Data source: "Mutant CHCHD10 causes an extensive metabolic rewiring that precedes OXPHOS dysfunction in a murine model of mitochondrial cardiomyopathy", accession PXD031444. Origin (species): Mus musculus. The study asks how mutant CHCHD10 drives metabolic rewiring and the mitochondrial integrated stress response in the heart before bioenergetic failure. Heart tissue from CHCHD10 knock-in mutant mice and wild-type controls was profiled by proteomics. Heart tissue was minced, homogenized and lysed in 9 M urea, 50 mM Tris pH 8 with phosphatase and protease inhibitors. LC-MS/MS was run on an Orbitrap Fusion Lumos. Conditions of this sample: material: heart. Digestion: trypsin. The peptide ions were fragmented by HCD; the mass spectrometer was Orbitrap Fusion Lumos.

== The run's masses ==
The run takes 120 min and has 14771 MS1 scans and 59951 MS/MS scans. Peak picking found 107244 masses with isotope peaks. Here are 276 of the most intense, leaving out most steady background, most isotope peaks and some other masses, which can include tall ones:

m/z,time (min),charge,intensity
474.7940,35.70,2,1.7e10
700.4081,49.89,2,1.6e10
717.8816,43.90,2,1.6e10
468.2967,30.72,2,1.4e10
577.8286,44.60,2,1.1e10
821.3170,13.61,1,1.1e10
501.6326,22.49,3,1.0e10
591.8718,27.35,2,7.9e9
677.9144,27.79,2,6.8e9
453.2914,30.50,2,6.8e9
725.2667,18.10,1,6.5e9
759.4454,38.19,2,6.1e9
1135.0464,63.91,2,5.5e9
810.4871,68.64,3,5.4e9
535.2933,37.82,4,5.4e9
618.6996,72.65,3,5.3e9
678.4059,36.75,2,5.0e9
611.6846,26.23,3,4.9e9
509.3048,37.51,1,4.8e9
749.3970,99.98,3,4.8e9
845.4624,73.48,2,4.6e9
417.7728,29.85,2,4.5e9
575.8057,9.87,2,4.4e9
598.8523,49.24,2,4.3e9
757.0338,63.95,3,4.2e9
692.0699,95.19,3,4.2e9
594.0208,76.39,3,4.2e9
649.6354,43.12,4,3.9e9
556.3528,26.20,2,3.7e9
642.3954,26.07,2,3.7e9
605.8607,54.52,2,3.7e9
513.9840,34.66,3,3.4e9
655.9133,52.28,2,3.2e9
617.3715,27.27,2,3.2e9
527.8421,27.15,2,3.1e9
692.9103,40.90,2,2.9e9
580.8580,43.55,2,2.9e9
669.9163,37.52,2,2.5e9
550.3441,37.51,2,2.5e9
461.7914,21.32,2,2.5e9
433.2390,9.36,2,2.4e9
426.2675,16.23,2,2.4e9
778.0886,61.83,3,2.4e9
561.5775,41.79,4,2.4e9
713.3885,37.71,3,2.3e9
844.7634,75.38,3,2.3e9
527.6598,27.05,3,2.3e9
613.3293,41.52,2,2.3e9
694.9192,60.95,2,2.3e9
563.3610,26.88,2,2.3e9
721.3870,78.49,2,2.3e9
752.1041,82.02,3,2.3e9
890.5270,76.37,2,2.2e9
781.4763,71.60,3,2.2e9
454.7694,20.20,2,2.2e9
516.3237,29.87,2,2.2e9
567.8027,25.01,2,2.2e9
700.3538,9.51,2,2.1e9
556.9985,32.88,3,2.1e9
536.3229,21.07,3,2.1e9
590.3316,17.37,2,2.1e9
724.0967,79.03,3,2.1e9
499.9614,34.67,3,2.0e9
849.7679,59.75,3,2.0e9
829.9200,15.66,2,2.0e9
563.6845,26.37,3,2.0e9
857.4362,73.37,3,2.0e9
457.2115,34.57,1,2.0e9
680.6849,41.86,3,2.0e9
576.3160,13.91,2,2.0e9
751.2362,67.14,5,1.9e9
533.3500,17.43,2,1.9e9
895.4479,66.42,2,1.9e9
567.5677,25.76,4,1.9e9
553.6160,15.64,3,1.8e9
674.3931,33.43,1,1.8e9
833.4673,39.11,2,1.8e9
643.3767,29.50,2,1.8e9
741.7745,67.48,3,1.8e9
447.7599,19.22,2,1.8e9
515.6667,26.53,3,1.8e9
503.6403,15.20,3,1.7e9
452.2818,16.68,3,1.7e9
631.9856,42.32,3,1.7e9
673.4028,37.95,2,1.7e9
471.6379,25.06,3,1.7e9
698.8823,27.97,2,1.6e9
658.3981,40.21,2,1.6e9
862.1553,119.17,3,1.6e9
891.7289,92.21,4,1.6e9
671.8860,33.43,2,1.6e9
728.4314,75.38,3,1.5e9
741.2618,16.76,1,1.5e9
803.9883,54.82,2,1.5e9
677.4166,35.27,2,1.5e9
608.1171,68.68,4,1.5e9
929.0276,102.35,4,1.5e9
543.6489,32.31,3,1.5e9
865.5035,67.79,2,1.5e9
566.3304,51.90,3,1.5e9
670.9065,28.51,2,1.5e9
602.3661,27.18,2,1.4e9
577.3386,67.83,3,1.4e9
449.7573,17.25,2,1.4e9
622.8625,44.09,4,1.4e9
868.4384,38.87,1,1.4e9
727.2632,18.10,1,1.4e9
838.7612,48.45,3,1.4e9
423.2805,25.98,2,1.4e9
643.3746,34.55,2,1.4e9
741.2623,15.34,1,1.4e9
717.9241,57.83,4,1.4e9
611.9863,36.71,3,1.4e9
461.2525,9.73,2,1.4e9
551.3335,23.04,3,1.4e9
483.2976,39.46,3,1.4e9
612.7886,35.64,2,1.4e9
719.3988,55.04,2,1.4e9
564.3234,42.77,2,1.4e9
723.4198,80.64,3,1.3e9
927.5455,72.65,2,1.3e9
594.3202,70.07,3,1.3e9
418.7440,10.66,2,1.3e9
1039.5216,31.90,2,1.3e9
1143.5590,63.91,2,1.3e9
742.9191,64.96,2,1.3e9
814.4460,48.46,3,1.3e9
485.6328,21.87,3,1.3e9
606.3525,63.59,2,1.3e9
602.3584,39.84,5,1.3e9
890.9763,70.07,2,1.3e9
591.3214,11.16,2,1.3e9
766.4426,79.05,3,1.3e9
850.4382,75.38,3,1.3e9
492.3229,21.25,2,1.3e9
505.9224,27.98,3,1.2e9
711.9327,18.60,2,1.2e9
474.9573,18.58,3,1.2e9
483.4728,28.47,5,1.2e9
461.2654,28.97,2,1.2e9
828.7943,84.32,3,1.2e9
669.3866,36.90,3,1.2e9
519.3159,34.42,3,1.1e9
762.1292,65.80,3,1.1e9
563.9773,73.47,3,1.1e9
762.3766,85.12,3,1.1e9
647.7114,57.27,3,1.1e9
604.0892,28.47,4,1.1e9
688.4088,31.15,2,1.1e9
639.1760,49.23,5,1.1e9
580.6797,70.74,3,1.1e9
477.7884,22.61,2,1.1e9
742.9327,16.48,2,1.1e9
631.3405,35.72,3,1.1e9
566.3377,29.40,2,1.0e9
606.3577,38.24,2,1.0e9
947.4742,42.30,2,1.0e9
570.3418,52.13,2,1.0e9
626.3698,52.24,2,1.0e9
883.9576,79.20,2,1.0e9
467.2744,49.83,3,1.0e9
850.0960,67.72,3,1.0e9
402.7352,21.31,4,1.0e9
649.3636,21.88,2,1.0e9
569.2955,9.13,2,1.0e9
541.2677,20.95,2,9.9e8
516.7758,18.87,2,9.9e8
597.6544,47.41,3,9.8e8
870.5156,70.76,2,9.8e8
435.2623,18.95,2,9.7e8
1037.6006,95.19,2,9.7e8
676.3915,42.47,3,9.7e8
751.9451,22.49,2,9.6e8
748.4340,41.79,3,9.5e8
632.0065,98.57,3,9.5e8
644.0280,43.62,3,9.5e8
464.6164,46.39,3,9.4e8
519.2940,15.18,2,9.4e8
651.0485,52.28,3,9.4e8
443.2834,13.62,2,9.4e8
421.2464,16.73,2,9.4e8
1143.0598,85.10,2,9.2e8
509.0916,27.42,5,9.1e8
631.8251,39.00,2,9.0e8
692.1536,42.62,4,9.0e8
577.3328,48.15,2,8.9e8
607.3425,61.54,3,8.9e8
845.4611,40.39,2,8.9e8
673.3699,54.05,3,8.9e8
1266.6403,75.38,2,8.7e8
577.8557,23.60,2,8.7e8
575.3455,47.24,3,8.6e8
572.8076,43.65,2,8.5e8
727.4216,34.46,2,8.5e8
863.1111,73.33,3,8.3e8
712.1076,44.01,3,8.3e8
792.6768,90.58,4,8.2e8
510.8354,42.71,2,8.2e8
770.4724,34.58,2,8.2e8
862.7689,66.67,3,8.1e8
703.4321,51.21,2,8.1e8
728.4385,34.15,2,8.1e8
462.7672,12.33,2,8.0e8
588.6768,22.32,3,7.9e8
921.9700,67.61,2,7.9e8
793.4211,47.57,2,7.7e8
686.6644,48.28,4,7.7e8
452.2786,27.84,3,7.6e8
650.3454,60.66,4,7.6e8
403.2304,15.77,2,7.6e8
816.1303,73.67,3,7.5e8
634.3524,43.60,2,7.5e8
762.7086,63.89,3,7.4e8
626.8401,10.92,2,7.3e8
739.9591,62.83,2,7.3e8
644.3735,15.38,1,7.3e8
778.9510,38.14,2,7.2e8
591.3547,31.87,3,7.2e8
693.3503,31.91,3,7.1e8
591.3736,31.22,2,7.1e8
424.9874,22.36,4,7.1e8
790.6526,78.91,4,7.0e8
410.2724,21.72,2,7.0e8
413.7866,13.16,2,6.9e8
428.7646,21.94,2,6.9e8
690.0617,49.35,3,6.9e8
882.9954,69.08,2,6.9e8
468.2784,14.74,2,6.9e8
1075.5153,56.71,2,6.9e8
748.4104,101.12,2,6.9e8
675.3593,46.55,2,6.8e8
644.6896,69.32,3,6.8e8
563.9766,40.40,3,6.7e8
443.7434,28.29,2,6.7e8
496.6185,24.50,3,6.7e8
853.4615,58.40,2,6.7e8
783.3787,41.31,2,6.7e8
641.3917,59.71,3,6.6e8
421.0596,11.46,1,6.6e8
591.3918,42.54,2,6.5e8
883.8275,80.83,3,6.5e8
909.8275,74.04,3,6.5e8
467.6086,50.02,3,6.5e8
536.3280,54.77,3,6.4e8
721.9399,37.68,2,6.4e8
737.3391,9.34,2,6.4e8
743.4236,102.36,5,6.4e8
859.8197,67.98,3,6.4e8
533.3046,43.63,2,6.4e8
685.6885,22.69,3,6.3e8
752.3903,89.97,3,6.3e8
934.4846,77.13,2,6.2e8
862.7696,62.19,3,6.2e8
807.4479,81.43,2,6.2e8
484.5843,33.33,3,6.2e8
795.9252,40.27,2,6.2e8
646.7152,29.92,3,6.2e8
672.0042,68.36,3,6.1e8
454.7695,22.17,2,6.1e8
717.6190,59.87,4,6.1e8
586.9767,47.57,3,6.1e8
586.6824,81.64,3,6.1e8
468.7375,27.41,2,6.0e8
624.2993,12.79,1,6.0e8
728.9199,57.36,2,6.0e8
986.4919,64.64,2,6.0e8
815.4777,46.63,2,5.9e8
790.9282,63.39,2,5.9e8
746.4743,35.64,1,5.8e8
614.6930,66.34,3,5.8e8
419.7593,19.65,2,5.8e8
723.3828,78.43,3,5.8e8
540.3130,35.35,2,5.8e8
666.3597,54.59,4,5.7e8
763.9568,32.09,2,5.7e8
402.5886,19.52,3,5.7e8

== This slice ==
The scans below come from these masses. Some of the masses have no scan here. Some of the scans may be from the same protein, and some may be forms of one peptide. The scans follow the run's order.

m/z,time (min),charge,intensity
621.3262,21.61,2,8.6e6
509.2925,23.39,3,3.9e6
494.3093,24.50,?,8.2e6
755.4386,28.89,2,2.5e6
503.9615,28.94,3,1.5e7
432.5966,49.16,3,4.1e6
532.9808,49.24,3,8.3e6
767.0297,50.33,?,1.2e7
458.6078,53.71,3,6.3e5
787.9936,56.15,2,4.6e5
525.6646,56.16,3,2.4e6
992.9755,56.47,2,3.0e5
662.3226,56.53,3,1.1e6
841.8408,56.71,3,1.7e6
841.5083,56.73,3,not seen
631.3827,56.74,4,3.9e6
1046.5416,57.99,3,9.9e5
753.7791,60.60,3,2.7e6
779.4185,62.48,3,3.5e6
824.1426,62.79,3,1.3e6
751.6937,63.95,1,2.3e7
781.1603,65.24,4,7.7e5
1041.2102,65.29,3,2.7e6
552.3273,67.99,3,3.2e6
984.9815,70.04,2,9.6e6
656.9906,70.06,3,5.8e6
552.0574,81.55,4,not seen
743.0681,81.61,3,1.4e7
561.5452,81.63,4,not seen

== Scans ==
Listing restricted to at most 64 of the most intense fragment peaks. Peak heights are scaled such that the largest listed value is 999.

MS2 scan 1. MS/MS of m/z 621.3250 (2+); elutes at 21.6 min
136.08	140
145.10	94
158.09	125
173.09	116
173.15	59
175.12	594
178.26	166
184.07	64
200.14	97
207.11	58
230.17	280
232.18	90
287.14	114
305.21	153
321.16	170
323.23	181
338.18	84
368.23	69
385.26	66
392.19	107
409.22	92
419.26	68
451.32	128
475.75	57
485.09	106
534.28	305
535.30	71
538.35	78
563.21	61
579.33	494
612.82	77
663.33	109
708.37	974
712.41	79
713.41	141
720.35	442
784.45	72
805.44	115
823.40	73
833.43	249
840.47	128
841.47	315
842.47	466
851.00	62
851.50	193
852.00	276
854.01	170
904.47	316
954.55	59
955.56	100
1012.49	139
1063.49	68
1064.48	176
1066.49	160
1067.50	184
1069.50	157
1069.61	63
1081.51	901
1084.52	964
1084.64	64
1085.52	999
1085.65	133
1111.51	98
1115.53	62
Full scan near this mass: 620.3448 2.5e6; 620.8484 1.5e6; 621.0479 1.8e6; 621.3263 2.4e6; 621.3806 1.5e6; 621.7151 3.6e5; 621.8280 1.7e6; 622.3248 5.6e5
Marked peaks: 175.12 (y1 +R) | 338.18 (y2 +Y) | 409.22 (y3 +A) | 579.33 (y5 +GI) | 708.37 (y6 +E) | 823.40 (y7 +D) | 419.26 (b1 +[+304.2071]-N) | 534.28 (b2 +D) | 663.33 (b3 +E) | 720.35 (b4 +G) | 833.43 (b5 +I) | 904.47 (b6 +A) | 158.09 (y1-NH3) | 321.16 (y2-NH3) | 392.19 (y3-NH3) | 805.44 (a5) | 136.08 (immonium Y) | 305.21 (whole tag)
Match: [+304.2071]-NDEGIAYR (firm, 99%)
Protein: Peroxiredoxin-2 (Prdx2, Q61171)

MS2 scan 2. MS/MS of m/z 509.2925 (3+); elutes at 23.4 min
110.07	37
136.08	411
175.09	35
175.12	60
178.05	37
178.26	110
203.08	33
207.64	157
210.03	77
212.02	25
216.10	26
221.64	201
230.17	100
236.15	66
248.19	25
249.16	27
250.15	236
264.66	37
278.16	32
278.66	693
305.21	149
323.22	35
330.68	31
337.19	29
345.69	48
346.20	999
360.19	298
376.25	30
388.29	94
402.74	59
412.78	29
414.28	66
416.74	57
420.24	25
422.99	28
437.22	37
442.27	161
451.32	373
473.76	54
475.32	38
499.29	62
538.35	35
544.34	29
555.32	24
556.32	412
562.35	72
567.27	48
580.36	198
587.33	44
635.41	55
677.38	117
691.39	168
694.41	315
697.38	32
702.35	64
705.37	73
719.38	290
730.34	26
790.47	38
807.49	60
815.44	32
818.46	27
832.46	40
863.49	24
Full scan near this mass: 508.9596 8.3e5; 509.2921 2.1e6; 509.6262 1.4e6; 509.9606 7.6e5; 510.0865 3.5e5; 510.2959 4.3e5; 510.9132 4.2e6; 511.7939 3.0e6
Marked peaks: 451.32 (y1 +K[+304.2071]) | 580.36 (y2 +E) | 694.41 (y3 +N) | 807.49 (y4 +L) | 442.27 (b1 +[+304.2071]-H) | 221.64 (b1 2+) | 499.29 (b2 +G) | 250.15 (b2 2+) | 556.32 (b3 +G) | 278.66 (b3 2+) | 719.38 (b4 +Y) | 360.19 (b4 2+) | 832.46 (b5 +L) | 416.74 (b5 2+) | 473.76 (b6 2+ +N) | 562.35 (y2-H2O) | 677.38 (y3-NH3) | 790.47 (y4-NH3) | 414.28 (a1) | 691.39 (a4) | 110.07 (immonium H) | 136.08 (immonium Y) | 305.21 (whole tag)
Match: [+304.2071]-HGGYLNEK[+304.2071] (firm, 99%)
Protein: SPARC-like protein 1 (Sparcl1, P70663)

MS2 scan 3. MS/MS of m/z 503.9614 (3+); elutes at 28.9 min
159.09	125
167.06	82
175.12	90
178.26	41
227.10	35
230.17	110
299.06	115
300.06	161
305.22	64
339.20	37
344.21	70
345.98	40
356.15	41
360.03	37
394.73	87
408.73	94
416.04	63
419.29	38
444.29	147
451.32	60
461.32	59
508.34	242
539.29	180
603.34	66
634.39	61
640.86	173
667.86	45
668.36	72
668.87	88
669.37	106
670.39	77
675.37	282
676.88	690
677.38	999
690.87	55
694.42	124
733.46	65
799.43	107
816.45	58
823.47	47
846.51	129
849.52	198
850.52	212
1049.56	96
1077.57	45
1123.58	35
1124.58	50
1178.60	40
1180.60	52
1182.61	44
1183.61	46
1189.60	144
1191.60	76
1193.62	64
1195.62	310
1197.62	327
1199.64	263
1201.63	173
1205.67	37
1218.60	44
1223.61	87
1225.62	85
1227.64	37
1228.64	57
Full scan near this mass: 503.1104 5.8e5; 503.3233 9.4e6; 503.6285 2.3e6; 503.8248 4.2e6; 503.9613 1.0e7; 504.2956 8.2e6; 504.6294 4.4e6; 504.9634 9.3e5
Marked peaks: 451.32 (y1 +K[+304.2071]) | 508.34 (y2 +G) | 694.42 (y3 +W) | 823.47 (y4 +E) | 1049.56 (y6 +PE) | 461.32 (b1 +[+304.2071]-R) | 344.21 (b3 2+ +PE) | 816.45 (b4 +E) | 408.73 (b4 2+) | 339.20 (y3-NH3 2+) | 670.39 (b3-NH3) | 799.43 (b4-NH3) | 159.09 (immonium W) | 305.22 (whole tag)
Match: [+304.2071]-RPEEWGK[+304.2071] (firm, 99%)
Protein: Vacuolar protein-sorting-associated protein 25 (Vps25, Q9CQ80)

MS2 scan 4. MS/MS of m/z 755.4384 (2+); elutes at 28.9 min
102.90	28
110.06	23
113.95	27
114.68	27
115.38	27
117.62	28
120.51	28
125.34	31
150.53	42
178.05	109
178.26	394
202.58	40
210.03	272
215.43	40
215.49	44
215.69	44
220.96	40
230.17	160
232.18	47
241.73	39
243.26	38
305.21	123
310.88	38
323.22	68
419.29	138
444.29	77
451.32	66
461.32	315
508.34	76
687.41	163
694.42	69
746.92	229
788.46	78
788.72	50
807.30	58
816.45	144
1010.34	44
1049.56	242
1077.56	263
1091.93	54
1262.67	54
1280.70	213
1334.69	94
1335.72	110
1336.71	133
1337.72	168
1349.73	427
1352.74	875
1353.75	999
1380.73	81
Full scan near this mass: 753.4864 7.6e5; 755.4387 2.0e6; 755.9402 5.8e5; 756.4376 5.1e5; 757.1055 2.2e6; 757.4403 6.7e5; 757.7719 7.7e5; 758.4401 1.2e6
Same neutral mass as scan 3, at another charge and at about the same time. Shared peaks include that scan's b1, b4, y1, y2, y3 and y6.
Marked peaks: 451.32 (y1 +K[+304.2071]) | 508.34 (y2 +G) | 694.42 (y3 +W) | 1049.56 (y6 +PEE) | 461.32 (b1 +[+304.2071]-R) | 687.41 (b3 +PE) | 816.45 (b4 +E) | 788.46 (a4) | 746.92 (precursor-NH3 2+) | 305.21 (whole tag)
Match: [+304.2071]-RPEEWGK[+304.2071] (firm, 98%)
Protein: Vacuolar protein-sorting-associated protein 25 (Vps25, Q9CQ80)

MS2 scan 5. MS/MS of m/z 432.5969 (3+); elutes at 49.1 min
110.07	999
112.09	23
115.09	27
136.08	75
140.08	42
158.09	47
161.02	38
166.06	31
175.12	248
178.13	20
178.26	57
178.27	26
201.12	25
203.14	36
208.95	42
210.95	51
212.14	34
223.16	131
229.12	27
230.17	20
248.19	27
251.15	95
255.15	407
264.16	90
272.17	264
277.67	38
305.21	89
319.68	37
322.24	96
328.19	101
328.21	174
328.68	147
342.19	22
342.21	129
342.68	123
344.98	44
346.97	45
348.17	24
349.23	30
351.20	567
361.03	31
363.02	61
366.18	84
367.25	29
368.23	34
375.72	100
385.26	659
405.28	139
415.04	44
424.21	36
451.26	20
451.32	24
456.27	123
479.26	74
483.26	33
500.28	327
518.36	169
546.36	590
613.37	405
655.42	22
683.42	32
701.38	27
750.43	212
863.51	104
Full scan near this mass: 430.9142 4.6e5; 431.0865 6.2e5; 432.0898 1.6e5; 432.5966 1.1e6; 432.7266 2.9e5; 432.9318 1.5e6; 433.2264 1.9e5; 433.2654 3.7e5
Marked peaks: 175.12 (y1 +R) | 272.17 (y2 +P) | 385.26 (y3 +I) | 500.28 (y4 +D) | 613.37 (y5 +I) | 750.43 (y6 +H) | 375.72 (y6 2+) | 863.51 (y7 +I) | 546.36 (b2 +[+304.2071]-QI) | 683.42 (b3 +H) | 342.21 (b3 2+) | 456.27 (b5 2+ +ID) | 158.09 (y1-NH3) | 255.15 (y2-NH3) | 367.25 (y3-H2O) | 368.23 (y3-NH3) | 483.26 (y4-NH3) | 405.28 (a1) | 518.36 (a2) | 655.42 (a3) | 201.12 (internal-ID-CO) | 223.16 (internal-IH-CO) | 229.12 (internal-ID) | 251.15 (internal-IH) | 366.18 (internal-HID) | 479.26 (internal-IHID) | 110.07 (immonium H) | 112.09 (immonium R-NH3) | 305.21 (whole tag)
Match: [+304.2071]-QIHIDIPR (firm, 99%)
Protein: TBC1 domain family member 22A (Tbc1d22a, Q8R5A6)

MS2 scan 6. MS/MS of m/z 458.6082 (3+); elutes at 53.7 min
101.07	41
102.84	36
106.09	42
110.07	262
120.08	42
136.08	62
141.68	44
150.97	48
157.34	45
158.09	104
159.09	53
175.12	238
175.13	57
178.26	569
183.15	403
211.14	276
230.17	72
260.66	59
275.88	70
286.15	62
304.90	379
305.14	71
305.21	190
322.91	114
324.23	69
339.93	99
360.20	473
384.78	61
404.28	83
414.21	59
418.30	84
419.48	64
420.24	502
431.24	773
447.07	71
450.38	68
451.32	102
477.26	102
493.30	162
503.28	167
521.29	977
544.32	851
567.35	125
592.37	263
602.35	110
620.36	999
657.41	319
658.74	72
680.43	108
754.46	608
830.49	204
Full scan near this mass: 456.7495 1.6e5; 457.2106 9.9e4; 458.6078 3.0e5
Marked peaks: 175.12 (y1 +R) | 360.20 (y4 +GGA) | 431.24 (y5 +A) | 544.32 (y6 +L) | 657.41 (y7 +L) | 754.46 (y8 +P) | 420.24 (b1 +[+304.2071]-D) | 521.29 (b2 +T) | 620.36 (b3 +V) | 830.49 (b5 +PL) | 158.09 (y1-NH3) | 286.15 (y3-NH3) | 414.21 (y5-NH3) | 503.28 (b2-H2O) | 602.35 (b3-H2O) | 493.30 (a2) | 592.37 (a3) | 183.15 (internal-PL-CO) | 211.14 (internal-PL) | 324.23 (internal-PLL) | 305.21 (whole tag)
Match: [+304.2071]-DTVPLLAGGAR (firm, 99%)
Protein: Phosphoenolpyruvate carboxykinase [GTP], mitochondrial (Pck2, Q8BH04)

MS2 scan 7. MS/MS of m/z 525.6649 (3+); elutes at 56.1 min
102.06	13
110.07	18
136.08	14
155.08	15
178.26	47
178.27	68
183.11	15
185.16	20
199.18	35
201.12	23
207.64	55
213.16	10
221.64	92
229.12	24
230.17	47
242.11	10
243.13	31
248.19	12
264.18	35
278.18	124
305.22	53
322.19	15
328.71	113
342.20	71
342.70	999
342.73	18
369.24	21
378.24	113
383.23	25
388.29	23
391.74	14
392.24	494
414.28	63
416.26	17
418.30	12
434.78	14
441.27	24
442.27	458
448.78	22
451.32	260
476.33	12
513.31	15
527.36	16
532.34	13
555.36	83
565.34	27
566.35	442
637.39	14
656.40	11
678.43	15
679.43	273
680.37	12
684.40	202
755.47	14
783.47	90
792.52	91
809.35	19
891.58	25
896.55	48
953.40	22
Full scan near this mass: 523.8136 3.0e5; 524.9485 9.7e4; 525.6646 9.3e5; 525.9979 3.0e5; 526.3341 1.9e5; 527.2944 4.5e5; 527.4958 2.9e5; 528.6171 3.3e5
Marked peaks: 451.32 (y1 +K[+304.2071]) | 566.35 (y2 +D) | 679.43 (y3 +I) | 792.52 (y4 +L) | 891.58 (y5 +V) | 442.27 (b1 +[+304.2071]-H) | 221.64 (b1 2+) | 555.36 (b2 +I) | 278.18 (b2 2+) | 684.40 (b3 +E) | 342.70 (b3 2+) | 783.47 (b4 +V) | 392.24 (b4 2+) | 896.55 (b5 +L) | 448.78 (b5 2+) | 383.23 (b4-H2O 2+) | 414.28 (a1) | 527.36 (a2) | 656.40 (a3) | 755.47 (a4) | 185.16 (internal-VL-CO) | 201.12 (internal-EV-CO) | 213.16 (internal-VL) | 229.12 (internal-EV) | 243.13 (internal-IE) | 342.20 (internal-IEV) | 441.27 (internal-VLID) | 102.06 (immonium E) | 110.07 (immonium H) | 305.22 (whole tag)
Match: [+304.2071]-HIEVLIDK[+304.2071] (firm, 99%)
Protein: Sterol carrier protein 2 (Scp2, P32020)

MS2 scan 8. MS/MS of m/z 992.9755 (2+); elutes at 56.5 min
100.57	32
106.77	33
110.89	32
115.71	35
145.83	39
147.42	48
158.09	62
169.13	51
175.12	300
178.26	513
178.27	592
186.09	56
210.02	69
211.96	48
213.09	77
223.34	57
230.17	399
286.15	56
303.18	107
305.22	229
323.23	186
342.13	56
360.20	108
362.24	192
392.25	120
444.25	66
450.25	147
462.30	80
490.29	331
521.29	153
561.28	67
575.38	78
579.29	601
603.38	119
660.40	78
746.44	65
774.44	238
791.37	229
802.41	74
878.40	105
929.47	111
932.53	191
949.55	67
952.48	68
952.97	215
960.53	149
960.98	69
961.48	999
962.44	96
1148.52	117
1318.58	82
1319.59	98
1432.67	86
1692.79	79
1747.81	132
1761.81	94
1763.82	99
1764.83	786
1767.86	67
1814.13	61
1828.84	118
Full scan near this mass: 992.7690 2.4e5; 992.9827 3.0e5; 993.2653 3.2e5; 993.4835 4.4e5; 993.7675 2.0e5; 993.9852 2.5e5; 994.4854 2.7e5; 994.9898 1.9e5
Marked peaks: 175.12 (y1 +R) | 303.18 (y2 +Q) | 450.25 (y3 +F) | 579.29 (y4 +E) | 791.37 (y6 +PD) | 878.40 (y7 +S) | 362.24 (b1 +[+304.2071]-G) | 490.29 (b2 +Q) | 603.38 (b3 +L) | 660.40 (b4 +G) | 774.44 (b5 +N) | 960.53 (b6 +W) | 158.09 (y1-NH3) | 286.15 (y2-NH3) | 561.28 (y4-H2O) | 1318.58 (y11-CH4SO) | 462.30 (a2) | 575.38 (a3) | 746.44 (a5) | 932.53 (a6) | 960.98 (precursor-CH4SO 2+) | 342.13 (internal-PDE) | 305.22 (whole tag) | 1319.59 (y11-CH4SO isotope)
Match: [+304.2071]-GQLGNWM[+15.9949]SPDEFQR (good, 90%)
Protein: Phosphoenolpyruvate carboxykinase [GTP], mitochondrial (Pck2, Q8BH04)

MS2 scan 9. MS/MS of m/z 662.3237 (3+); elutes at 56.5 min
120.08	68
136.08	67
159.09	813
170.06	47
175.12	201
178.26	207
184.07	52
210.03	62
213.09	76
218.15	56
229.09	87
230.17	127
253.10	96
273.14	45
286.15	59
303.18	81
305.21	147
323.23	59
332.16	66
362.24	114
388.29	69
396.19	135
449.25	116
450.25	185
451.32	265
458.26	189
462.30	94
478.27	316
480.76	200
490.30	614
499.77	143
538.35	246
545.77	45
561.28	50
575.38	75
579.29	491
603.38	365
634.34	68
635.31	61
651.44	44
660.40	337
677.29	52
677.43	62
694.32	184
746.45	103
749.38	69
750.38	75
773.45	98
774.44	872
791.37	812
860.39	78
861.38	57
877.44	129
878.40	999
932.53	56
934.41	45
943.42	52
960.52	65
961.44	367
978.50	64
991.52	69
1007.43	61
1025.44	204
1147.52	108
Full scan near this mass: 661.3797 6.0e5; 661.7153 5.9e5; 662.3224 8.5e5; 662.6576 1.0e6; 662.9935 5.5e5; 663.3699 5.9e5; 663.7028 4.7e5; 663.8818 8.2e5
Same neutral mass as scan 8, at another charge and at about the same time. Recurring here: scan 8's b5, b6, y1, y2, y3, y4, y6 and y7.
Marked peaks: 175.12 (y1 +R) | 303.18 (y2 +Q) | 450.25 (y3 +F) | 579.29 (y4 +E) | 694.32 (y5 +D) | 791.37 (y6 +P) | 396.19 (y6 2+) | 878.40 (y7 +S) | 1025.44 (y8 +M[+15.9949]) | 362.24 (b1 +[+304.2071]-G) | 490.30 (b2 +Q) | 603.38 (b3 +L) | 660.40 (b4 +G) | 774.44 (b5 +N) | 960.52 (b6 +W) | 286.15 (y2-NH3) | 561.28 (y4-H2O) | 677.29 (y5-NH3) | 860.39 (y7-H2O) | 861.38 (y7-NH3) | 961.44 (y8-CH4SO) | 1007.43 (y8-H2O) | 1147.52 (y9-CH4SO) | 462.30 (a2) | 575.38 (a3) | 746.45 (a5) | 932.53 (a6) | 213.09 (internal-PD) | 120.08 (immonium F) | 159.09 (immonium W) | 305.21 (whole tag)
Match: [+304.2071]-GQLGNWM[+15.9949]SPDEFQR (firm, 99%)
Protein: Phosphoenolpyruvate carboxykinase [GTP], mitochondrial (Pck2, Q8BH04)

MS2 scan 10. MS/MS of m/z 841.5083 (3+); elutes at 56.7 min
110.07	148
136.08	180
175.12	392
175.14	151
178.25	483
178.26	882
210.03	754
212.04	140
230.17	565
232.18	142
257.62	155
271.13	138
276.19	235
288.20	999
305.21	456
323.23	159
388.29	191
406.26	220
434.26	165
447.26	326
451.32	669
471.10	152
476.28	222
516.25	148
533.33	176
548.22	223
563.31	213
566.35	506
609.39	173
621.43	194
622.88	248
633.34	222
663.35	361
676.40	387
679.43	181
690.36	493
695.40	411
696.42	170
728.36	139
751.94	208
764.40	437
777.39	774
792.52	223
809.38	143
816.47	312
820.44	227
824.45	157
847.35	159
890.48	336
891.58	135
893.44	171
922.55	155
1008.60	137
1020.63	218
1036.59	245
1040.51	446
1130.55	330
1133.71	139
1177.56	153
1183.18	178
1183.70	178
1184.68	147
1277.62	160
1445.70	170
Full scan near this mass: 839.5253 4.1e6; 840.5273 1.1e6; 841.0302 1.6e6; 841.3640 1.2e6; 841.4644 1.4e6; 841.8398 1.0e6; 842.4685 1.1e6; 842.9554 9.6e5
Against scan 7, this peptide measures about 947.53 Da heavier. Recurring here: scan 7's y1, y2, y3, y4 and y5. Moved by the same mass, divided by the ion's charge: scan 7's b1 2+ to 695.40 (b7 2+ here), b2 2+ to 751.94 (b8 2+ here), b3 2+ to 816.47 (b9 2+ here), b5 2+ to 922.55 (b11 2+ here).
Marked peaks: 451.32 (y1 +K[+304.2071]) | 566.35 (y2 +D) | 679.43 (y3 +I) | 792.52 (y4 +L) | 891.58 (y5 +V) | 1020.63 (y6 +E) | 1133.71 (y7 +I) | 1008.60 (y12 2+) | 406.26 (b1 +[+304.2071]-T) | 820.44 (b5) | 695.40 (b7 2+ +K[+304.2071]H) | 751.94 (b8 2+ +I) | 816.47 (b9 2+ +E) | 922.55 (b11 2+ +VL) | 1036.59 (b13 2+ +ID) | 110.07 (immonium H) | 305.21 (whole tag)
Match: [+304.2071]-TTPTDK[+304.2071]HIEVLIDK[+304.2071] (firm, 99%)
Protein: Sterol carrier protein 2 (Scp2, P32020)

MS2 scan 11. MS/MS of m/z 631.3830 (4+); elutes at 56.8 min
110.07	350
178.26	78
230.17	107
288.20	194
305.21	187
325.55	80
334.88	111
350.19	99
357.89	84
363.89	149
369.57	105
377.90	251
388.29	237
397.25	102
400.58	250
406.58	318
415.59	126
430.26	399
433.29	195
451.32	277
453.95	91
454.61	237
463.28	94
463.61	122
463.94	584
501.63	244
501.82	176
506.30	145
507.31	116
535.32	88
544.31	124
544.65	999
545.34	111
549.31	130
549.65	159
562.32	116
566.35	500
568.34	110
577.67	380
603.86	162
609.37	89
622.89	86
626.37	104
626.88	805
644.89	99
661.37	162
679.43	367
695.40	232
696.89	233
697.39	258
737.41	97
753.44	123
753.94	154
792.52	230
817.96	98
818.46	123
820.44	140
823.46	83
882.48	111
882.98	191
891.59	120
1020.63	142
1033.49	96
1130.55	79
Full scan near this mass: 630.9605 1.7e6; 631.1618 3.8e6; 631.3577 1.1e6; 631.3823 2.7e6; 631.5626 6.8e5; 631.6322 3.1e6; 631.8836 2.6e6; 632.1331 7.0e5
Same neutral mass as scan 10, at another charge and at about the same time. Recurring here: that scan's b5, b7 2+, y1, y2, y3, y4, y5 and y6.
Marked peaks: 451.32 (y1 +K[+304.2071]) | 566.35 (y2 +D) | 679.43 (y3 +I) | 792.52 (y4 +L) | 891.59 (y5 +V) | 1020.63 (y6 +E) | 507.31 (b2 +[+304.2071]-TT) | 820.44 (b5 +PTD) | 626.88 (b6 2+ +K[+304.2071]) | 695.40 (b7 2+ +H) | 463.94 (b7 3+) | 501.63 (b8 3+ +I) | 544.65 (b9 3+ +E) | 577.67 (b10 3+ +V) | 110.07 (immonium H) | 305.21 (whole tag)
Match: [+304.2071]-TTPTDK[+304.2071]HIEVLIDK[+304.2071] (firm, 99%)
Protein: Sterol carrier protein 2 (Scp2, P32020)

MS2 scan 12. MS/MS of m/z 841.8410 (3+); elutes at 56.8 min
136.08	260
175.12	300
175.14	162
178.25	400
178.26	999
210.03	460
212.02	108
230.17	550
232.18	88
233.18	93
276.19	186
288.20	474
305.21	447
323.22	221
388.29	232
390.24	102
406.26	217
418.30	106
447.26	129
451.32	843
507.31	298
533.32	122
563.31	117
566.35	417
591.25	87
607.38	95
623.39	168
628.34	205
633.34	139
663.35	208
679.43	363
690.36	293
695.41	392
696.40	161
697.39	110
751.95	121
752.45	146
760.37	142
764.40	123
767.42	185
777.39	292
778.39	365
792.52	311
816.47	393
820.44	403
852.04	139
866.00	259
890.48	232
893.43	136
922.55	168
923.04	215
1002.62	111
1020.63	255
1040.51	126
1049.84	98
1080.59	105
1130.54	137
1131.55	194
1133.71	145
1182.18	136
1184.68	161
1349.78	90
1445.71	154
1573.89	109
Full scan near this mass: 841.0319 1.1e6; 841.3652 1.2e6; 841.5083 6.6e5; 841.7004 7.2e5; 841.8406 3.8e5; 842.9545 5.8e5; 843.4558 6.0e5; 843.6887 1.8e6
Marked peaks: 451.32 (y1 +K[+304.2071]) | 566.35 (y2 +D) | 679.43 (y3 +I) | 792.52 (y4 +L) | 1020.63 (y6 +EV) | 1133.71 (y7 +I) | 852.04 (y9 2+ +K[+304.2071]H) | 406.26 (b1 +[+304.2071]-T) | 507.31 (b2 +T) | 820.44 (b5 +PTD) | 695.41 (b7 2+ +K[+304.2071]H) | 751.95 (b8 2+ +I) | 816.47 (b9 2+ +E) | 866.00 (b10 2+ +V) | 922.55 (b11 2+ +L) | 1002.62 (y6-H2O) | 305.21 (whole tag) | 752.45 (b8 2+ isotope) | 923.04 (b11 2+ isotope)
Match: [+304.2071]-TTPTDK[+304.2071]HIEVLIDK[+304.2071] at M+1 (firm, 99%)
Protein: Sterol carrier protein 2 (Scp2, P32020)

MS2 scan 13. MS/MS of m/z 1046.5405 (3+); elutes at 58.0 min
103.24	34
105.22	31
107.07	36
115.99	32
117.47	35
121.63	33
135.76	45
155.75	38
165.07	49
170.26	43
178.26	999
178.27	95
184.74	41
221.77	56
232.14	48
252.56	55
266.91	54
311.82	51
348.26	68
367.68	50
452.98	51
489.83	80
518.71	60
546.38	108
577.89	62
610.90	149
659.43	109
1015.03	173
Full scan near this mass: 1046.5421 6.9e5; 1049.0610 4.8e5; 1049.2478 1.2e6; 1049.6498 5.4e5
Marked peaks: 232.14 (y2 +GR) | 489.83 (b3 2+ +[+304.2071]-K[+304.2071]QL) | 546.38 (b4 2+ +I) | 610.90 (b5 2+ +E) | 659.43 (b6 2+ +P)
Match: [+304.2071]-K[+304.2071]QLIEPVQYDEQGM[+15.9949]AFSTSEGR (tentative, 60%); anything else (tentative, 40%)
Protein: Small ribosomal subunit protein uS9m (Mrps9, Q9D7N3), if the peptide is right

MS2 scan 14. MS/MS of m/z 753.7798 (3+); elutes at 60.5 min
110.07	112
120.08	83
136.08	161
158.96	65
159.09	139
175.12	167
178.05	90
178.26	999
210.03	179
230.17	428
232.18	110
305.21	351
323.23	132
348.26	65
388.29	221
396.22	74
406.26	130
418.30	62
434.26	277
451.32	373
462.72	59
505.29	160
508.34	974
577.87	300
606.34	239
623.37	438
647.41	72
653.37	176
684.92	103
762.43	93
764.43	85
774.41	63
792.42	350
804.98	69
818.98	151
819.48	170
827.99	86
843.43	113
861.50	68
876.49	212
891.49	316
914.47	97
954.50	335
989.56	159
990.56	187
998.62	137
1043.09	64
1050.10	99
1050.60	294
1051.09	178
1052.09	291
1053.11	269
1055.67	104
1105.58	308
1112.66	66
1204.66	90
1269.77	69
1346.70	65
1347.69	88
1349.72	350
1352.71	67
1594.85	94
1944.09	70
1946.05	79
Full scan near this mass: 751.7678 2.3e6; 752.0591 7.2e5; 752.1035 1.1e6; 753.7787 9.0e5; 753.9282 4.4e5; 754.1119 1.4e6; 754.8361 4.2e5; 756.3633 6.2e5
Marked peaks: 451.32 (y1 +K[+304.2071]) | 508.34 (y2 +G) | 623.37 (y3 +N[+0.9840]) | 1055.67 (y4 +K[+304.2071]) | 577.87 (y5 2+ +V) | 1269.77 (y6 +D) | 684.92 (y7 2+ +V) | 434.26 (b1 +[+304.2071]-E) | 505.29 (b2 +A) | 606.34 (b3 +T) | 792.42 (b4 +W) | 891.49 (b5 +V) | 990.56 (b6 +V) | 1105.58 (b7 +D) | 1204.66 (b8 +V) | 818.98 (b9 2+ +K[+304.2071]) | 876.49 (b10 2+ +N[+0.9840]) | 774.41 (b4-H2O) | 406.26 (a1) | 764.43 (a4) | 647.41 (internal-DVK[+304.2071]) | 762.43 (internal-DVK[+304.2071]N[+0.9840]) | 159.09 (immonium W) | 305.21 (whole tag) | 819.48 (b9 2+ isotope)
Match: [+304.2071]-EATWVVDVK[+304.2071]N[+0.9840]GK[+304.2071] (firm, 99%)
Protein: Sterol carrier protein 2 (Scp2, P32020)

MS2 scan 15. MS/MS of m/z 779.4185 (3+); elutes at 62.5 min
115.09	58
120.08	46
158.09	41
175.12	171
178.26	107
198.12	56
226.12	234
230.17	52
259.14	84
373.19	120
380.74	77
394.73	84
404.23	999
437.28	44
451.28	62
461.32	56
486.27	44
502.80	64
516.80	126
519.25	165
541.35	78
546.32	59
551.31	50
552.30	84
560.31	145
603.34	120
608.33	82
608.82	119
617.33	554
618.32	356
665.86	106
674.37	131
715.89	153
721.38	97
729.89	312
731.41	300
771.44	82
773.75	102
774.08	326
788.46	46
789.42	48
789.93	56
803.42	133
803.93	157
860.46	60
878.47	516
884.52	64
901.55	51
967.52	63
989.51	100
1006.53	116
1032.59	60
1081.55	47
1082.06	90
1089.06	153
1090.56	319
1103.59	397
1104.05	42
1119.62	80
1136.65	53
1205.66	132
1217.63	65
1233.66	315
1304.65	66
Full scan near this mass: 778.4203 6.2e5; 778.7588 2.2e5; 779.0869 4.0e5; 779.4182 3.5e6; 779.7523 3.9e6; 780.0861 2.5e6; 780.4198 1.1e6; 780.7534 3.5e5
Marked peaks: 175.12 (y1 +R) | 404.23 (y4 +GAT) | 519.25 (y5 +D) | 618.32 (y6 +V) | 731.41 (y7 +I) | 878.47 (y8 +F) | 1006.53 (y9 +Q) | 1103.59 (y10 +P) | 552.30 (y10 2+) | 1217.63 (y11 +N) | 1304.65 (y12 +S) | 461.32 (b1 +[+304.2071]-R) | 788.46 (b4 +PTE) | 394.73 (b4 2+) | 901.55 (b5 +L) | 451.28 (b5 2+) | 1032.59 (b6 +M) | 516.80 (b6 2+) | 1119.62 (b7 +S) | 560.31 (b7 2+) | 1233.66 (b8 +N) | 617.33 (b8 2+) | 665.86 (b9 2+ +P) | 729.89 (b10 2+ +Q) | 803.42 (b11 2+ +F) | 158.09 (y1-NH3) | 259.14 (y2-NH3) | 860.46 (y8-H2O) | 989.51 (y9-NH3) | 541.35 (b2-NH3) | 771.44 (b4-NH3) | 884.52 (b5-NH3) | 551.31 (b7-H2O 2+) | 608.33 (b8-H2O 2+) | 608.82 (b8-NH3 2+) | 721.38 (b10-NH3 2+) | 1205.66 (a8) | 773.75 (precursor-NH3 3+) | 198.12 (internal-PQ-CO) | 226.12 (internal-PQ) | 373.19 (internal-PQF) | 486.27 (internal-PQFI) | 120.08 (immonium F) | 803.93 (b11 2+ isotope)
Match: [+304.2071]-RPTELMSNPQFIVDGATR (firm, 99%)
Protein: Calpain-1 catalytic subunit (Capn1, O35350)

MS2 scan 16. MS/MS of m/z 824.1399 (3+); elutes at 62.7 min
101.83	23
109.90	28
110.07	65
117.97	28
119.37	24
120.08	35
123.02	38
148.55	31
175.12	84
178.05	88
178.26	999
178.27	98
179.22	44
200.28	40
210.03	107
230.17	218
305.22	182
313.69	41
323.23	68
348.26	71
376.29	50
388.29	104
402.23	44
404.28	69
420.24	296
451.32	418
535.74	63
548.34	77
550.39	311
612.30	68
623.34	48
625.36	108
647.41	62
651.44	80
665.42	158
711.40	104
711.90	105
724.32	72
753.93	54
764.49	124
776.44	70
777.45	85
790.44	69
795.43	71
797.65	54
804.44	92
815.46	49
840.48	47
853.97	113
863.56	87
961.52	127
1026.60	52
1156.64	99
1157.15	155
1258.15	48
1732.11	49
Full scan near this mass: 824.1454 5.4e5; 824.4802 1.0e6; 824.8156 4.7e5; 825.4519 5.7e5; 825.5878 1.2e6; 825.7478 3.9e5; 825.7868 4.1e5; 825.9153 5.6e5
Marked peaks: 451.32 (y1 +K[+304.2071]) | 550.39 (y2 +V) | 665.42 (y3 +D) | 764.49 (y4 +V) | 863.56 (y5 +V) | 420.24 (b1 +[+304.2071]-D) | 625.36 (b7 2+) | 711.40 (b9 2+ +AT) | 804.44 (b10 2+ +W) | 853.97 (b11 2+ +V) | 647.41 (y3-H2O) | 795.43 (b10-H2O 2+) | 305.22 (whole tag) | 711.90 (b9 2+ isotope)
Match: [+304.2071]-DGPGGK[+304.2071]EATWVVDVK[+304.2071] (firm, 99%)
Protein: Sterol carrier protein 2 (Scp2, P32020)

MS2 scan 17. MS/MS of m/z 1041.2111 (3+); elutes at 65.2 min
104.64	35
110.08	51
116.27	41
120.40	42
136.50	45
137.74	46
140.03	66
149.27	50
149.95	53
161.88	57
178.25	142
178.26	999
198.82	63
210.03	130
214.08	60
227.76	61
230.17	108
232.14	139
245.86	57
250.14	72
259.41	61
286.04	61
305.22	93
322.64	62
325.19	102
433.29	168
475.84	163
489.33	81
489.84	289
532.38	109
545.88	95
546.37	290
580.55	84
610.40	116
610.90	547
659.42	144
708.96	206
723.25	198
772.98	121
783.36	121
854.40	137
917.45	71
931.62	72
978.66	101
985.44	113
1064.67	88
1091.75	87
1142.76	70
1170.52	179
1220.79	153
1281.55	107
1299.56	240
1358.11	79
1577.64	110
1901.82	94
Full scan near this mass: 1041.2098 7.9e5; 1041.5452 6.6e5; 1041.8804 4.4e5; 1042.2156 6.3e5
Marked peaks: 232.14 (y2 +GR) | 783.36 (y7) | 854.40 (y8 +A) | 985.44 (y9 +M) | 1170.52 (y11 +QG) | 1299.56 (y12 +E) | 1577.64 (y14 +YD) | 1901.82 (y17 +PVQ) | 433.29 (b2 2+ +[+304.2071]-K[+304.2071]Q) | 978.66 (b3 +L) | 489.84 (b3 2+) | 1091.75 (b4 +I) | 546.37 (b4 2+) | 1220.79 (b5 +E) | 610.90 (b5 2+) | 659.42 (b6 2+ +P) | 708.96 (b7 2+ +V) | 772.98 (b8 2+ +Q) | 1281.55 (y12-H2O) | 325.19 (internal-PVQ) | 305.22 (whole tag)
Match: [+304.2071]-K[+304.2071]QLIEPVQYDEQGMAFSTSEGR (firm, 99%)
Protein: Small ribosomal subunit protein uS9m (Mrps9, Q9D7N3)

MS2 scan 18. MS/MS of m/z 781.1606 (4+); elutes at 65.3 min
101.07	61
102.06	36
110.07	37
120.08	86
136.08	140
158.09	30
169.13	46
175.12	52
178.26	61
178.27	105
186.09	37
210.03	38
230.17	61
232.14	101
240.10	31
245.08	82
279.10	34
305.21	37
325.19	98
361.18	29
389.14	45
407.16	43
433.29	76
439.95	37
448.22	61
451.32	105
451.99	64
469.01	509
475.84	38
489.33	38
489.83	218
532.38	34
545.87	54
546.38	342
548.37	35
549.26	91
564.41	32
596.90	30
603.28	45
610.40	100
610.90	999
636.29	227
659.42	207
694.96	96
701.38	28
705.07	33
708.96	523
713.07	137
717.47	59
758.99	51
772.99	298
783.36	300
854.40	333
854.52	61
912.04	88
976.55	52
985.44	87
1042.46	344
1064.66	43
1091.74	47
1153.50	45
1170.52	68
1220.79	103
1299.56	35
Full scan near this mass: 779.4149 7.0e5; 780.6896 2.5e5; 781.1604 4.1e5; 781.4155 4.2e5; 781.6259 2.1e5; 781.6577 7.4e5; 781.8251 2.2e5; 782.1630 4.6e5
Same neutral mass as scan 17, at another charge and at about the same time. Recurring here: scan 17's b7 2+, b8 2+, y2, y7, y8, y9, y11 and y12.
Marked peaks: 175.12 (y1 +R) | 232.14 (y2 +G) | 361.18 (y3 +E) | 448.22 (y4 +S) | 549.26 (y5 +T) | 636.29 (y6 +S) | 783.36 (y7 +F) | 854.40 (y8 +A) | 985.44 (y9 +M) | 1042.46 (y10 +G) | 1170.52 (y11 +Q) | 1299.56 (y12 +E) | 433.29 (b2 2+ +[+304.2071]-K[+304.2071]Q) | 489.83 (b3 2+ +L) | 1091.74 (b4 +I) | 546.38 (b4 2+) | 1220.79 (b5 +E) | 610.90 (b5 2+) | 659.42 (b6 2+ +P) | 708.96 (b7 2+ +V) | 772.99 (b8 2+ +Q) | 854.52 (b9 2+ +Y) | 912.04 (b10 2+ +D) | 976.55 (b11 2+ +E) | 158.09 (y1-NH3) | 1153.50 (y11-NH3) | 186.09 (internal-QG) | 245.08 (internal-DE) | 279.10 (internal-YD) | 325.19 (internal-PVQ) | 407.16 (internal-QYD) | 603.28 (internal-PVQYD) | 101.07 (immonium Q) | 102.06 (immonium E) | 120.08 (immonium F) | 136.08 (immonium Y) | 305.21 (whole tag)
Match: [+304.2071]-K[+304.2071]QLIEPVQYDEQGMAFSTSEGR (firm, 99%)
Protein: Small ribosomal subunit protein uS9m (Mrps9, Q9D7N3)

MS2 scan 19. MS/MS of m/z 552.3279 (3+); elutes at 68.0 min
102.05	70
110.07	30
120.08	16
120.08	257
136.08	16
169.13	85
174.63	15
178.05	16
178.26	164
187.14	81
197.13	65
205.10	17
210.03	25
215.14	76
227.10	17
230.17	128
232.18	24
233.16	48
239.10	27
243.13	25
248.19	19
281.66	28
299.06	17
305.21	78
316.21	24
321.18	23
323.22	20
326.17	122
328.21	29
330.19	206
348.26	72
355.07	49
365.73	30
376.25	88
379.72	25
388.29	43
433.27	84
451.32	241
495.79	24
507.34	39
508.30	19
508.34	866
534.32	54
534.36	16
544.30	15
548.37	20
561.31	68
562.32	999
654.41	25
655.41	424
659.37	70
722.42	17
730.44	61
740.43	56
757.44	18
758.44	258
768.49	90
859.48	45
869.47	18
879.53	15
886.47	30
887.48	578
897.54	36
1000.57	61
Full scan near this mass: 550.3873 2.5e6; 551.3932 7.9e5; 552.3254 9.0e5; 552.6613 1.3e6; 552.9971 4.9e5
Marked peaks: 451.32 (y1 +K[+304.2071]) | 508.34 (y2 +G) | 655.41 (y3 +F) | 328.21 (y3 2+) | 768.49 (y4 +L) | 897.54 (y5 +E) | 376.25 (b1 +[+304.2071]-A) | 433.27 (b2 +G) | 562.32 (b3 +E) | 659.37 (b4 +P) | 758.44 (b5 +V) | 887.48 (b6 +E) | 1000.57 (b7 +L) | 879.53 (y5-H2O) | 544.30 (b3-H2O) | 740.43 (b5-H2O) | 869.47 (b6-H2O) | 348.26 (a1) | 534.32 (a3) | 730.44 (a5) | 859.48 (a6) | 169.13 (internal-PV-CO) | 197.13 (internal-PV) | 205.10 (internal-FG) | 215.14 (internal-EL-CO) | 227.10 (internal-EP) | 243.13 (internal-EL) | 326.17 (internal-EPV) | 102.05 (immonium E) | 120.08 (immonium F) | 305.21 (whole tag)
Match: [+304.2071]-AGEPVELFGK[+304.2071] (firm, 99%)
Protein: Myosin light chain kinase, smooth muscle (Mylk, Q6PDN3)

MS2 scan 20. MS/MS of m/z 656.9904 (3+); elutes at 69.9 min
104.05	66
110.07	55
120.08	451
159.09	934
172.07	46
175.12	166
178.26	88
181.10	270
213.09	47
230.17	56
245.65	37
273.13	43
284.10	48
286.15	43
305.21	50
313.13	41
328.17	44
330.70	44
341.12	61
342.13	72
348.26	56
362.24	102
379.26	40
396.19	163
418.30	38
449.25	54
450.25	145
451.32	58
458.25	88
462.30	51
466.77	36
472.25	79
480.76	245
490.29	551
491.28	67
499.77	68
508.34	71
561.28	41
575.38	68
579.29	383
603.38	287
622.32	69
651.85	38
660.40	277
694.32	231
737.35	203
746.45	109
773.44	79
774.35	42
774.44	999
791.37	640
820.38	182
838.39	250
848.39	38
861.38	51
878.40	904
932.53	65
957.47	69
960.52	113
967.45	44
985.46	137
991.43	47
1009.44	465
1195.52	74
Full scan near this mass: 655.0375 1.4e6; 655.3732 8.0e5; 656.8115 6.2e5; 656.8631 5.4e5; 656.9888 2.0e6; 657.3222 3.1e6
Relative to scan 8, the neutral mass is about 15.99 Da lighter. Recurring here: that scan's b4, b5, b6, y1, y3, y4, y6 and y7.
Marked peaks: 175.12 (y1 +R) | 450.25 (y3 +FQ) | 579.29 (y4 +E) | 694.32 (y5 +D) | 791.37 (y6 +P) | 396.19 (y6 2+) | 878.40 (y7 +S) | 1009.44 (y8 +M) | 1195.52 (y9 +W) | 362.24 (b1 +[+304.2071]-G) | 490.29 (b2 +Q) | 603.38 (b3 +L) | 660.40 (b4 +G) | 774.44 (b5 +N) | 960.52 (b6 +W) | 286.15 (y2-NH3) | 561.28 (y4-H2O) | 861.38 (y7-NH3) | 991.43 (y8-H2O) | 462.30 (a2) | 575.38 (a3) | 746.45 (a5) | 932.53 (a6) | 172.07 (internal-GN) | 213.09 (internal-PD) | 342.13 (internal-PDE) | 104.05 (immonium M) | 120.08 (immonium F) | 159.09 (immonium W) | 305.21 (whole tag)
Match: [+304.2071]-GQLGNWMSPDEFQR (firm, 99%)
Protein: Phosphoenolpyruvate carboxykinase [GTP], mitochondrial (Pck2, Q8BH04)

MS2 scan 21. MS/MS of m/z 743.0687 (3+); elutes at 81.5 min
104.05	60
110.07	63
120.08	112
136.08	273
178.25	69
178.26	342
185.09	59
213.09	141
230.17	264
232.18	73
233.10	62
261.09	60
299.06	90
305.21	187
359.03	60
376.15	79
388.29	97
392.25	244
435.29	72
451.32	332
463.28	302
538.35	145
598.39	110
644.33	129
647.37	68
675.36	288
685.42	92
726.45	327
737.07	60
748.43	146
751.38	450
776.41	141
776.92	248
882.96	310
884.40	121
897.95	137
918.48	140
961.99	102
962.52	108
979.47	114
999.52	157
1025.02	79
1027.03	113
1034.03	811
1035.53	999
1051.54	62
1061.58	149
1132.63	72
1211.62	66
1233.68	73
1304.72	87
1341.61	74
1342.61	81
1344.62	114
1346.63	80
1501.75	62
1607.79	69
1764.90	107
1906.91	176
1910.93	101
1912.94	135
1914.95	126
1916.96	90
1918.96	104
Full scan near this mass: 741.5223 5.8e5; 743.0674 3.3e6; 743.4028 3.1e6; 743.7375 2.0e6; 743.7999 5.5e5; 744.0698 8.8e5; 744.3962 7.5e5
Marked peaks: 451.32 (y1 +K[+304.2071]) | 598.39 (y2 +F) | 726.45 (y4 +GA) | 962.52 (y6 +VD[+21.9819]) | 1132.63 (y8 +AV) | 1233.68 (y9 +T) | 1304.72 (y10 +A) | 776.92 (y12 2+ +FT) | 1764.90 (y14 +PD) | 882.96 (y14 2+) | 918.48 (y15 2+ +A) | 392.25 (b1 +[+304.2071]-S) | 463.28 (b2 +A) | 675.36 (b4 +PD) | 1501.75 (b12) | 435.29 (a2) | 647.37 (a4) | 737.07 (precursor-H2O 3+) | 120.08 (immonium F) | 305.21 (whole tag)
Match: [+304.2071]-SAPDFTATAVVDGAFK[+304.2071] with a sodium ion in place of a proton (+21.982 Da) (unlocalised) (good, 90%)
Protein: Peroxiredoxin-2 (Prdx2, Q61171)

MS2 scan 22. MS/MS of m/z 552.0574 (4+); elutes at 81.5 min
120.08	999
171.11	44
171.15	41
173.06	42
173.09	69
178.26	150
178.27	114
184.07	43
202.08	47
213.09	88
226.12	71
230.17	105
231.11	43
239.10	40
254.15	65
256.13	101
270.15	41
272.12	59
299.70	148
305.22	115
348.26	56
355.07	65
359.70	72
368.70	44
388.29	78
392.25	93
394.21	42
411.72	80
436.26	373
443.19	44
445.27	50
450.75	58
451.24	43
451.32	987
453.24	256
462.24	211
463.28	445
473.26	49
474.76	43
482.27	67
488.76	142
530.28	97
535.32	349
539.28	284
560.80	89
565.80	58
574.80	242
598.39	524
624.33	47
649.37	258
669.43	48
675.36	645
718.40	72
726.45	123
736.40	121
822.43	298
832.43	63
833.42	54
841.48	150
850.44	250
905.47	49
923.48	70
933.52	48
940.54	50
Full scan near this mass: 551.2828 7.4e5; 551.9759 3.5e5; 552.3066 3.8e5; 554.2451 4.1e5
Compared with scan 21, the neutral mass is about 21.98 Da lighter. Recurring here: that scan's b1, b2, b4, y1, y2 and y4. Moved by the same mass: that scan's y6 to 940.54.
Marked peaks: 451.32 (y1 +K[+304.2071]) | 598.39 (y2 +F) | 299.70 (y2 2+) | 669.43 (y3 +A) | 726.45 (y4 +G) | 841.48 (y5 +D) | 940.54 (y6 +V) | 392.25 (b1 +[+304.2071]-S) | 463.28 (b2 +A) | 675.36 (b4 +PD) | 822.43 (b5 +F) | 923.48 (b6 +T) | 445.27 (b2-H2O) | 905.47 (b6-H2O) | 171.11 (internal-AV) | 173.06 (internal-DG) | 173.09 (internal-TA) | 213.09 (internal-PD) | 272.12 (internal-VDG) | 120.08 (immonium F) | 305.22 (whole tag)
Match: [+304.2071]-SAPDFTATAVVDGAFK[+304.2071] (firm, 99%)
Protein: Peroxiredoxin-2 (Prdx2, Q61171)

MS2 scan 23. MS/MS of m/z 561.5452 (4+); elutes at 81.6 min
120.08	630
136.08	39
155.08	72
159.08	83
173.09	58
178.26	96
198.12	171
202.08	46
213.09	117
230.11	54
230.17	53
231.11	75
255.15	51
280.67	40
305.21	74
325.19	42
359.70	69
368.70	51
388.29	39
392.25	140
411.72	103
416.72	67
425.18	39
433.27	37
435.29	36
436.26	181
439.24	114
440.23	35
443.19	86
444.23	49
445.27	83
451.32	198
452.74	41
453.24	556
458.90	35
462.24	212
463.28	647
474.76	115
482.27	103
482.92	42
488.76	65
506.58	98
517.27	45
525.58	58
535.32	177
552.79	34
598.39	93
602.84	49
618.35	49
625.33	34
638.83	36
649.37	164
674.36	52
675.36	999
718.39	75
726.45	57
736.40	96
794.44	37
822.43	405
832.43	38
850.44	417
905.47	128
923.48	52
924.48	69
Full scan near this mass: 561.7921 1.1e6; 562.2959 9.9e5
Relative to scan 22, this peptide measures about 37.95 Da heavier. Shared peaks include scan 22's b1, b2, b4, b5, b6, y1, y2 and y4.
Marked peaks: 451.32 (y1 +K[+304.2071]) | 598.39 (y2 +F) | 726.45 (y4 +GA) | 625.33 (y9 2+) | 392.25 (b1 +[+304.2071]-S) | 463.28 (b2 +A) | 675.36 (b4 +PD) | 822.43 (b5 +F) | 923.48 (b6 +T) | 445.27 (b2-H2O) | 905.47 (b6-H2O) | 435.29 (a2) | 794.44 (a5) | 155.08 (internal-TA-H2O) | 173.09 (internal-TA) | 213.09 (internal-PD) | 120.08 (immonium F) | 305.21 (whole tag)
Match: [+304.2071]-SAPDFTATAVVDGAFK[+304.2071], carrying a calcium ion in place of two protons (+37.947 Da) at an undetermined site (good, 90%)
Protein: Peroxiredoxin-2 (Prdx2, Q61171)

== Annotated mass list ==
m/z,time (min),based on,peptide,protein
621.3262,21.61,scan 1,[+304.2071]-NDEGIAYR,Prdx2
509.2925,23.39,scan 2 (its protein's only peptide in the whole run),[+304.2071]-HGGYLNEK[+304.2071],Sparcl1 (rests on one peptide)
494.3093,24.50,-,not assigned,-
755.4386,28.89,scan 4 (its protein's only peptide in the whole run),[+304.2071]-RPEEWGK[+304.2071],Vps25 (rests on one peptide)
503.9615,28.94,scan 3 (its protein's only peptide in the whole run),[+304.2071]-RPEEWGK[+304.2071],Vps25 (rests on one peptide)
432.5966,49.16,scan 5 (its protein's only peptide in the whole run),[+304.2071]-QIHIDIPR,Tbc1d22a (rests on one peptide)
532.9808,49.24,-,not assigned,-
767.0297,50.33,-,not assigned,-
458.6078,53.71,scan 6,[+304.2071]-DTVPLLAGGAR,Pck2
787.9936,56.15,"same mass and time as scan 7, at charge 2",[+304.2071]-HIEVLIDK[+304.2071],Scp2
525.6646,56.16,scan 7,[+304.2071]-HIEVLIDK[+304.2071],Scp2
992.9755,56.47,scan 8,[+304.2071]-GQLGNWM[+15.9949]SPDEFQR,Pck2
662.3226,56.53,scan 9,[+304.2071]-GQLGNWM[+15.9949]SPDEFQR,Pck2
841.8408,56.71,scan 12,[+304.2071]-TTPTDK[+304.2071]HIEVLIDK[+304.2071] at M+1,Scp2
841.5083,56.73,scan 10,[+304.2071]-TTPTDK[+304.2071]HIEVLIDK[+304.2071],Scp2
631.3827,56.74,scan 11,[+304.2071]-TTPTDK[+304.2071]HIEVLIDK[+304.2071],Scp2
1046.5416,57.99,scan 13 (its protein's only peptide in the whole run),[+304.2071]-K[+304.2071]QLIEPVQYDEQGM[+15.9949]AFSTSEGR (uncertain),"Mrps9, if the peptide is right (rests on one peptide)"
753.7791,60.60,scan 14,[+304.2071]-EATWVVDVK[+304.2071]N[+0.9840]GK[+304.2071],Scp2
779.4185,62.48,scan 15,[+304.2071]-RPTELMSNPQFIVDGATR,Capn1
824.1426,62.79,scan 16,[+304.2071]-DGPGGK[+304.2071]EATWVVDVK[+304.2071],Scp2
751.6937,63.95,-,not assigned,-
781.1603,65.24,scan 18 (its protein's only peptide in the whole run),[+304.2071]-K[+304.2071]QLIEPVQYDEQGMAFSTSEGR,Mrps9 (rests on one peptide)
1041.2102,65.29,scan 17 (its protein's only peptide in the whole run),[+304.2071]-K[+304.2071]QLIEPVQYDEQGMAFSTSEGR,Mrps9 (rests on one peptide)
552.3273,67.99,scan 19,[+304.2071]-AGEPVELFGK[+304.2071],Mylk
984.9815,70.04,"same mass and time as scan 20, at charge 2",[+304.2071]-GQLGNWMSPDEFQR,Pck2
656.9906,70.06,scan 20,[+304.2071]-GQLGNWMSPDEFQR,Pck2
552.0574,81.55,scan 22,[+304.2071]-SAPDFTATAVVDGAFK[+304.2071],Prdx2
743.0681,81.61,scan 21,"[+304.2071]-SAPDFTATAVVDGAFK[+304.2071], carrying a sodium ion in place of a proton (+21.982 Da) at an undetermined site",Prdx2
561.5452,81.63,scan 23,[+304.2071]-SAPDFTATAVVDGAFK[+304.2071] with a calcium ion in place of two protons (+37.947 Da) (unlocalised),Prdx2

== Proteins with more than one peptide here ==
- Scans 1, 21, 22 and 23: 2 peptides of Peroxiredoxin-2 (Prdx2, Q61171). These scans cover residues 11-26 and 120-127 of its 198 residues.
- Scans 6, 8, 9 and 20: 2 peptides of Phosphoenolpyruvate carboxykinase [GTP], mitochondrial (Pck2, Q8BH04). These scans cover residues 118-142 of its 640 residues.
- Scans 7, 10, 11, 12, 14 and 16: 4 peptides of Sterol carrier protein 2 (Scp2, P32020). These scans cover residues 137-150 and 465-482 of its 547 residues.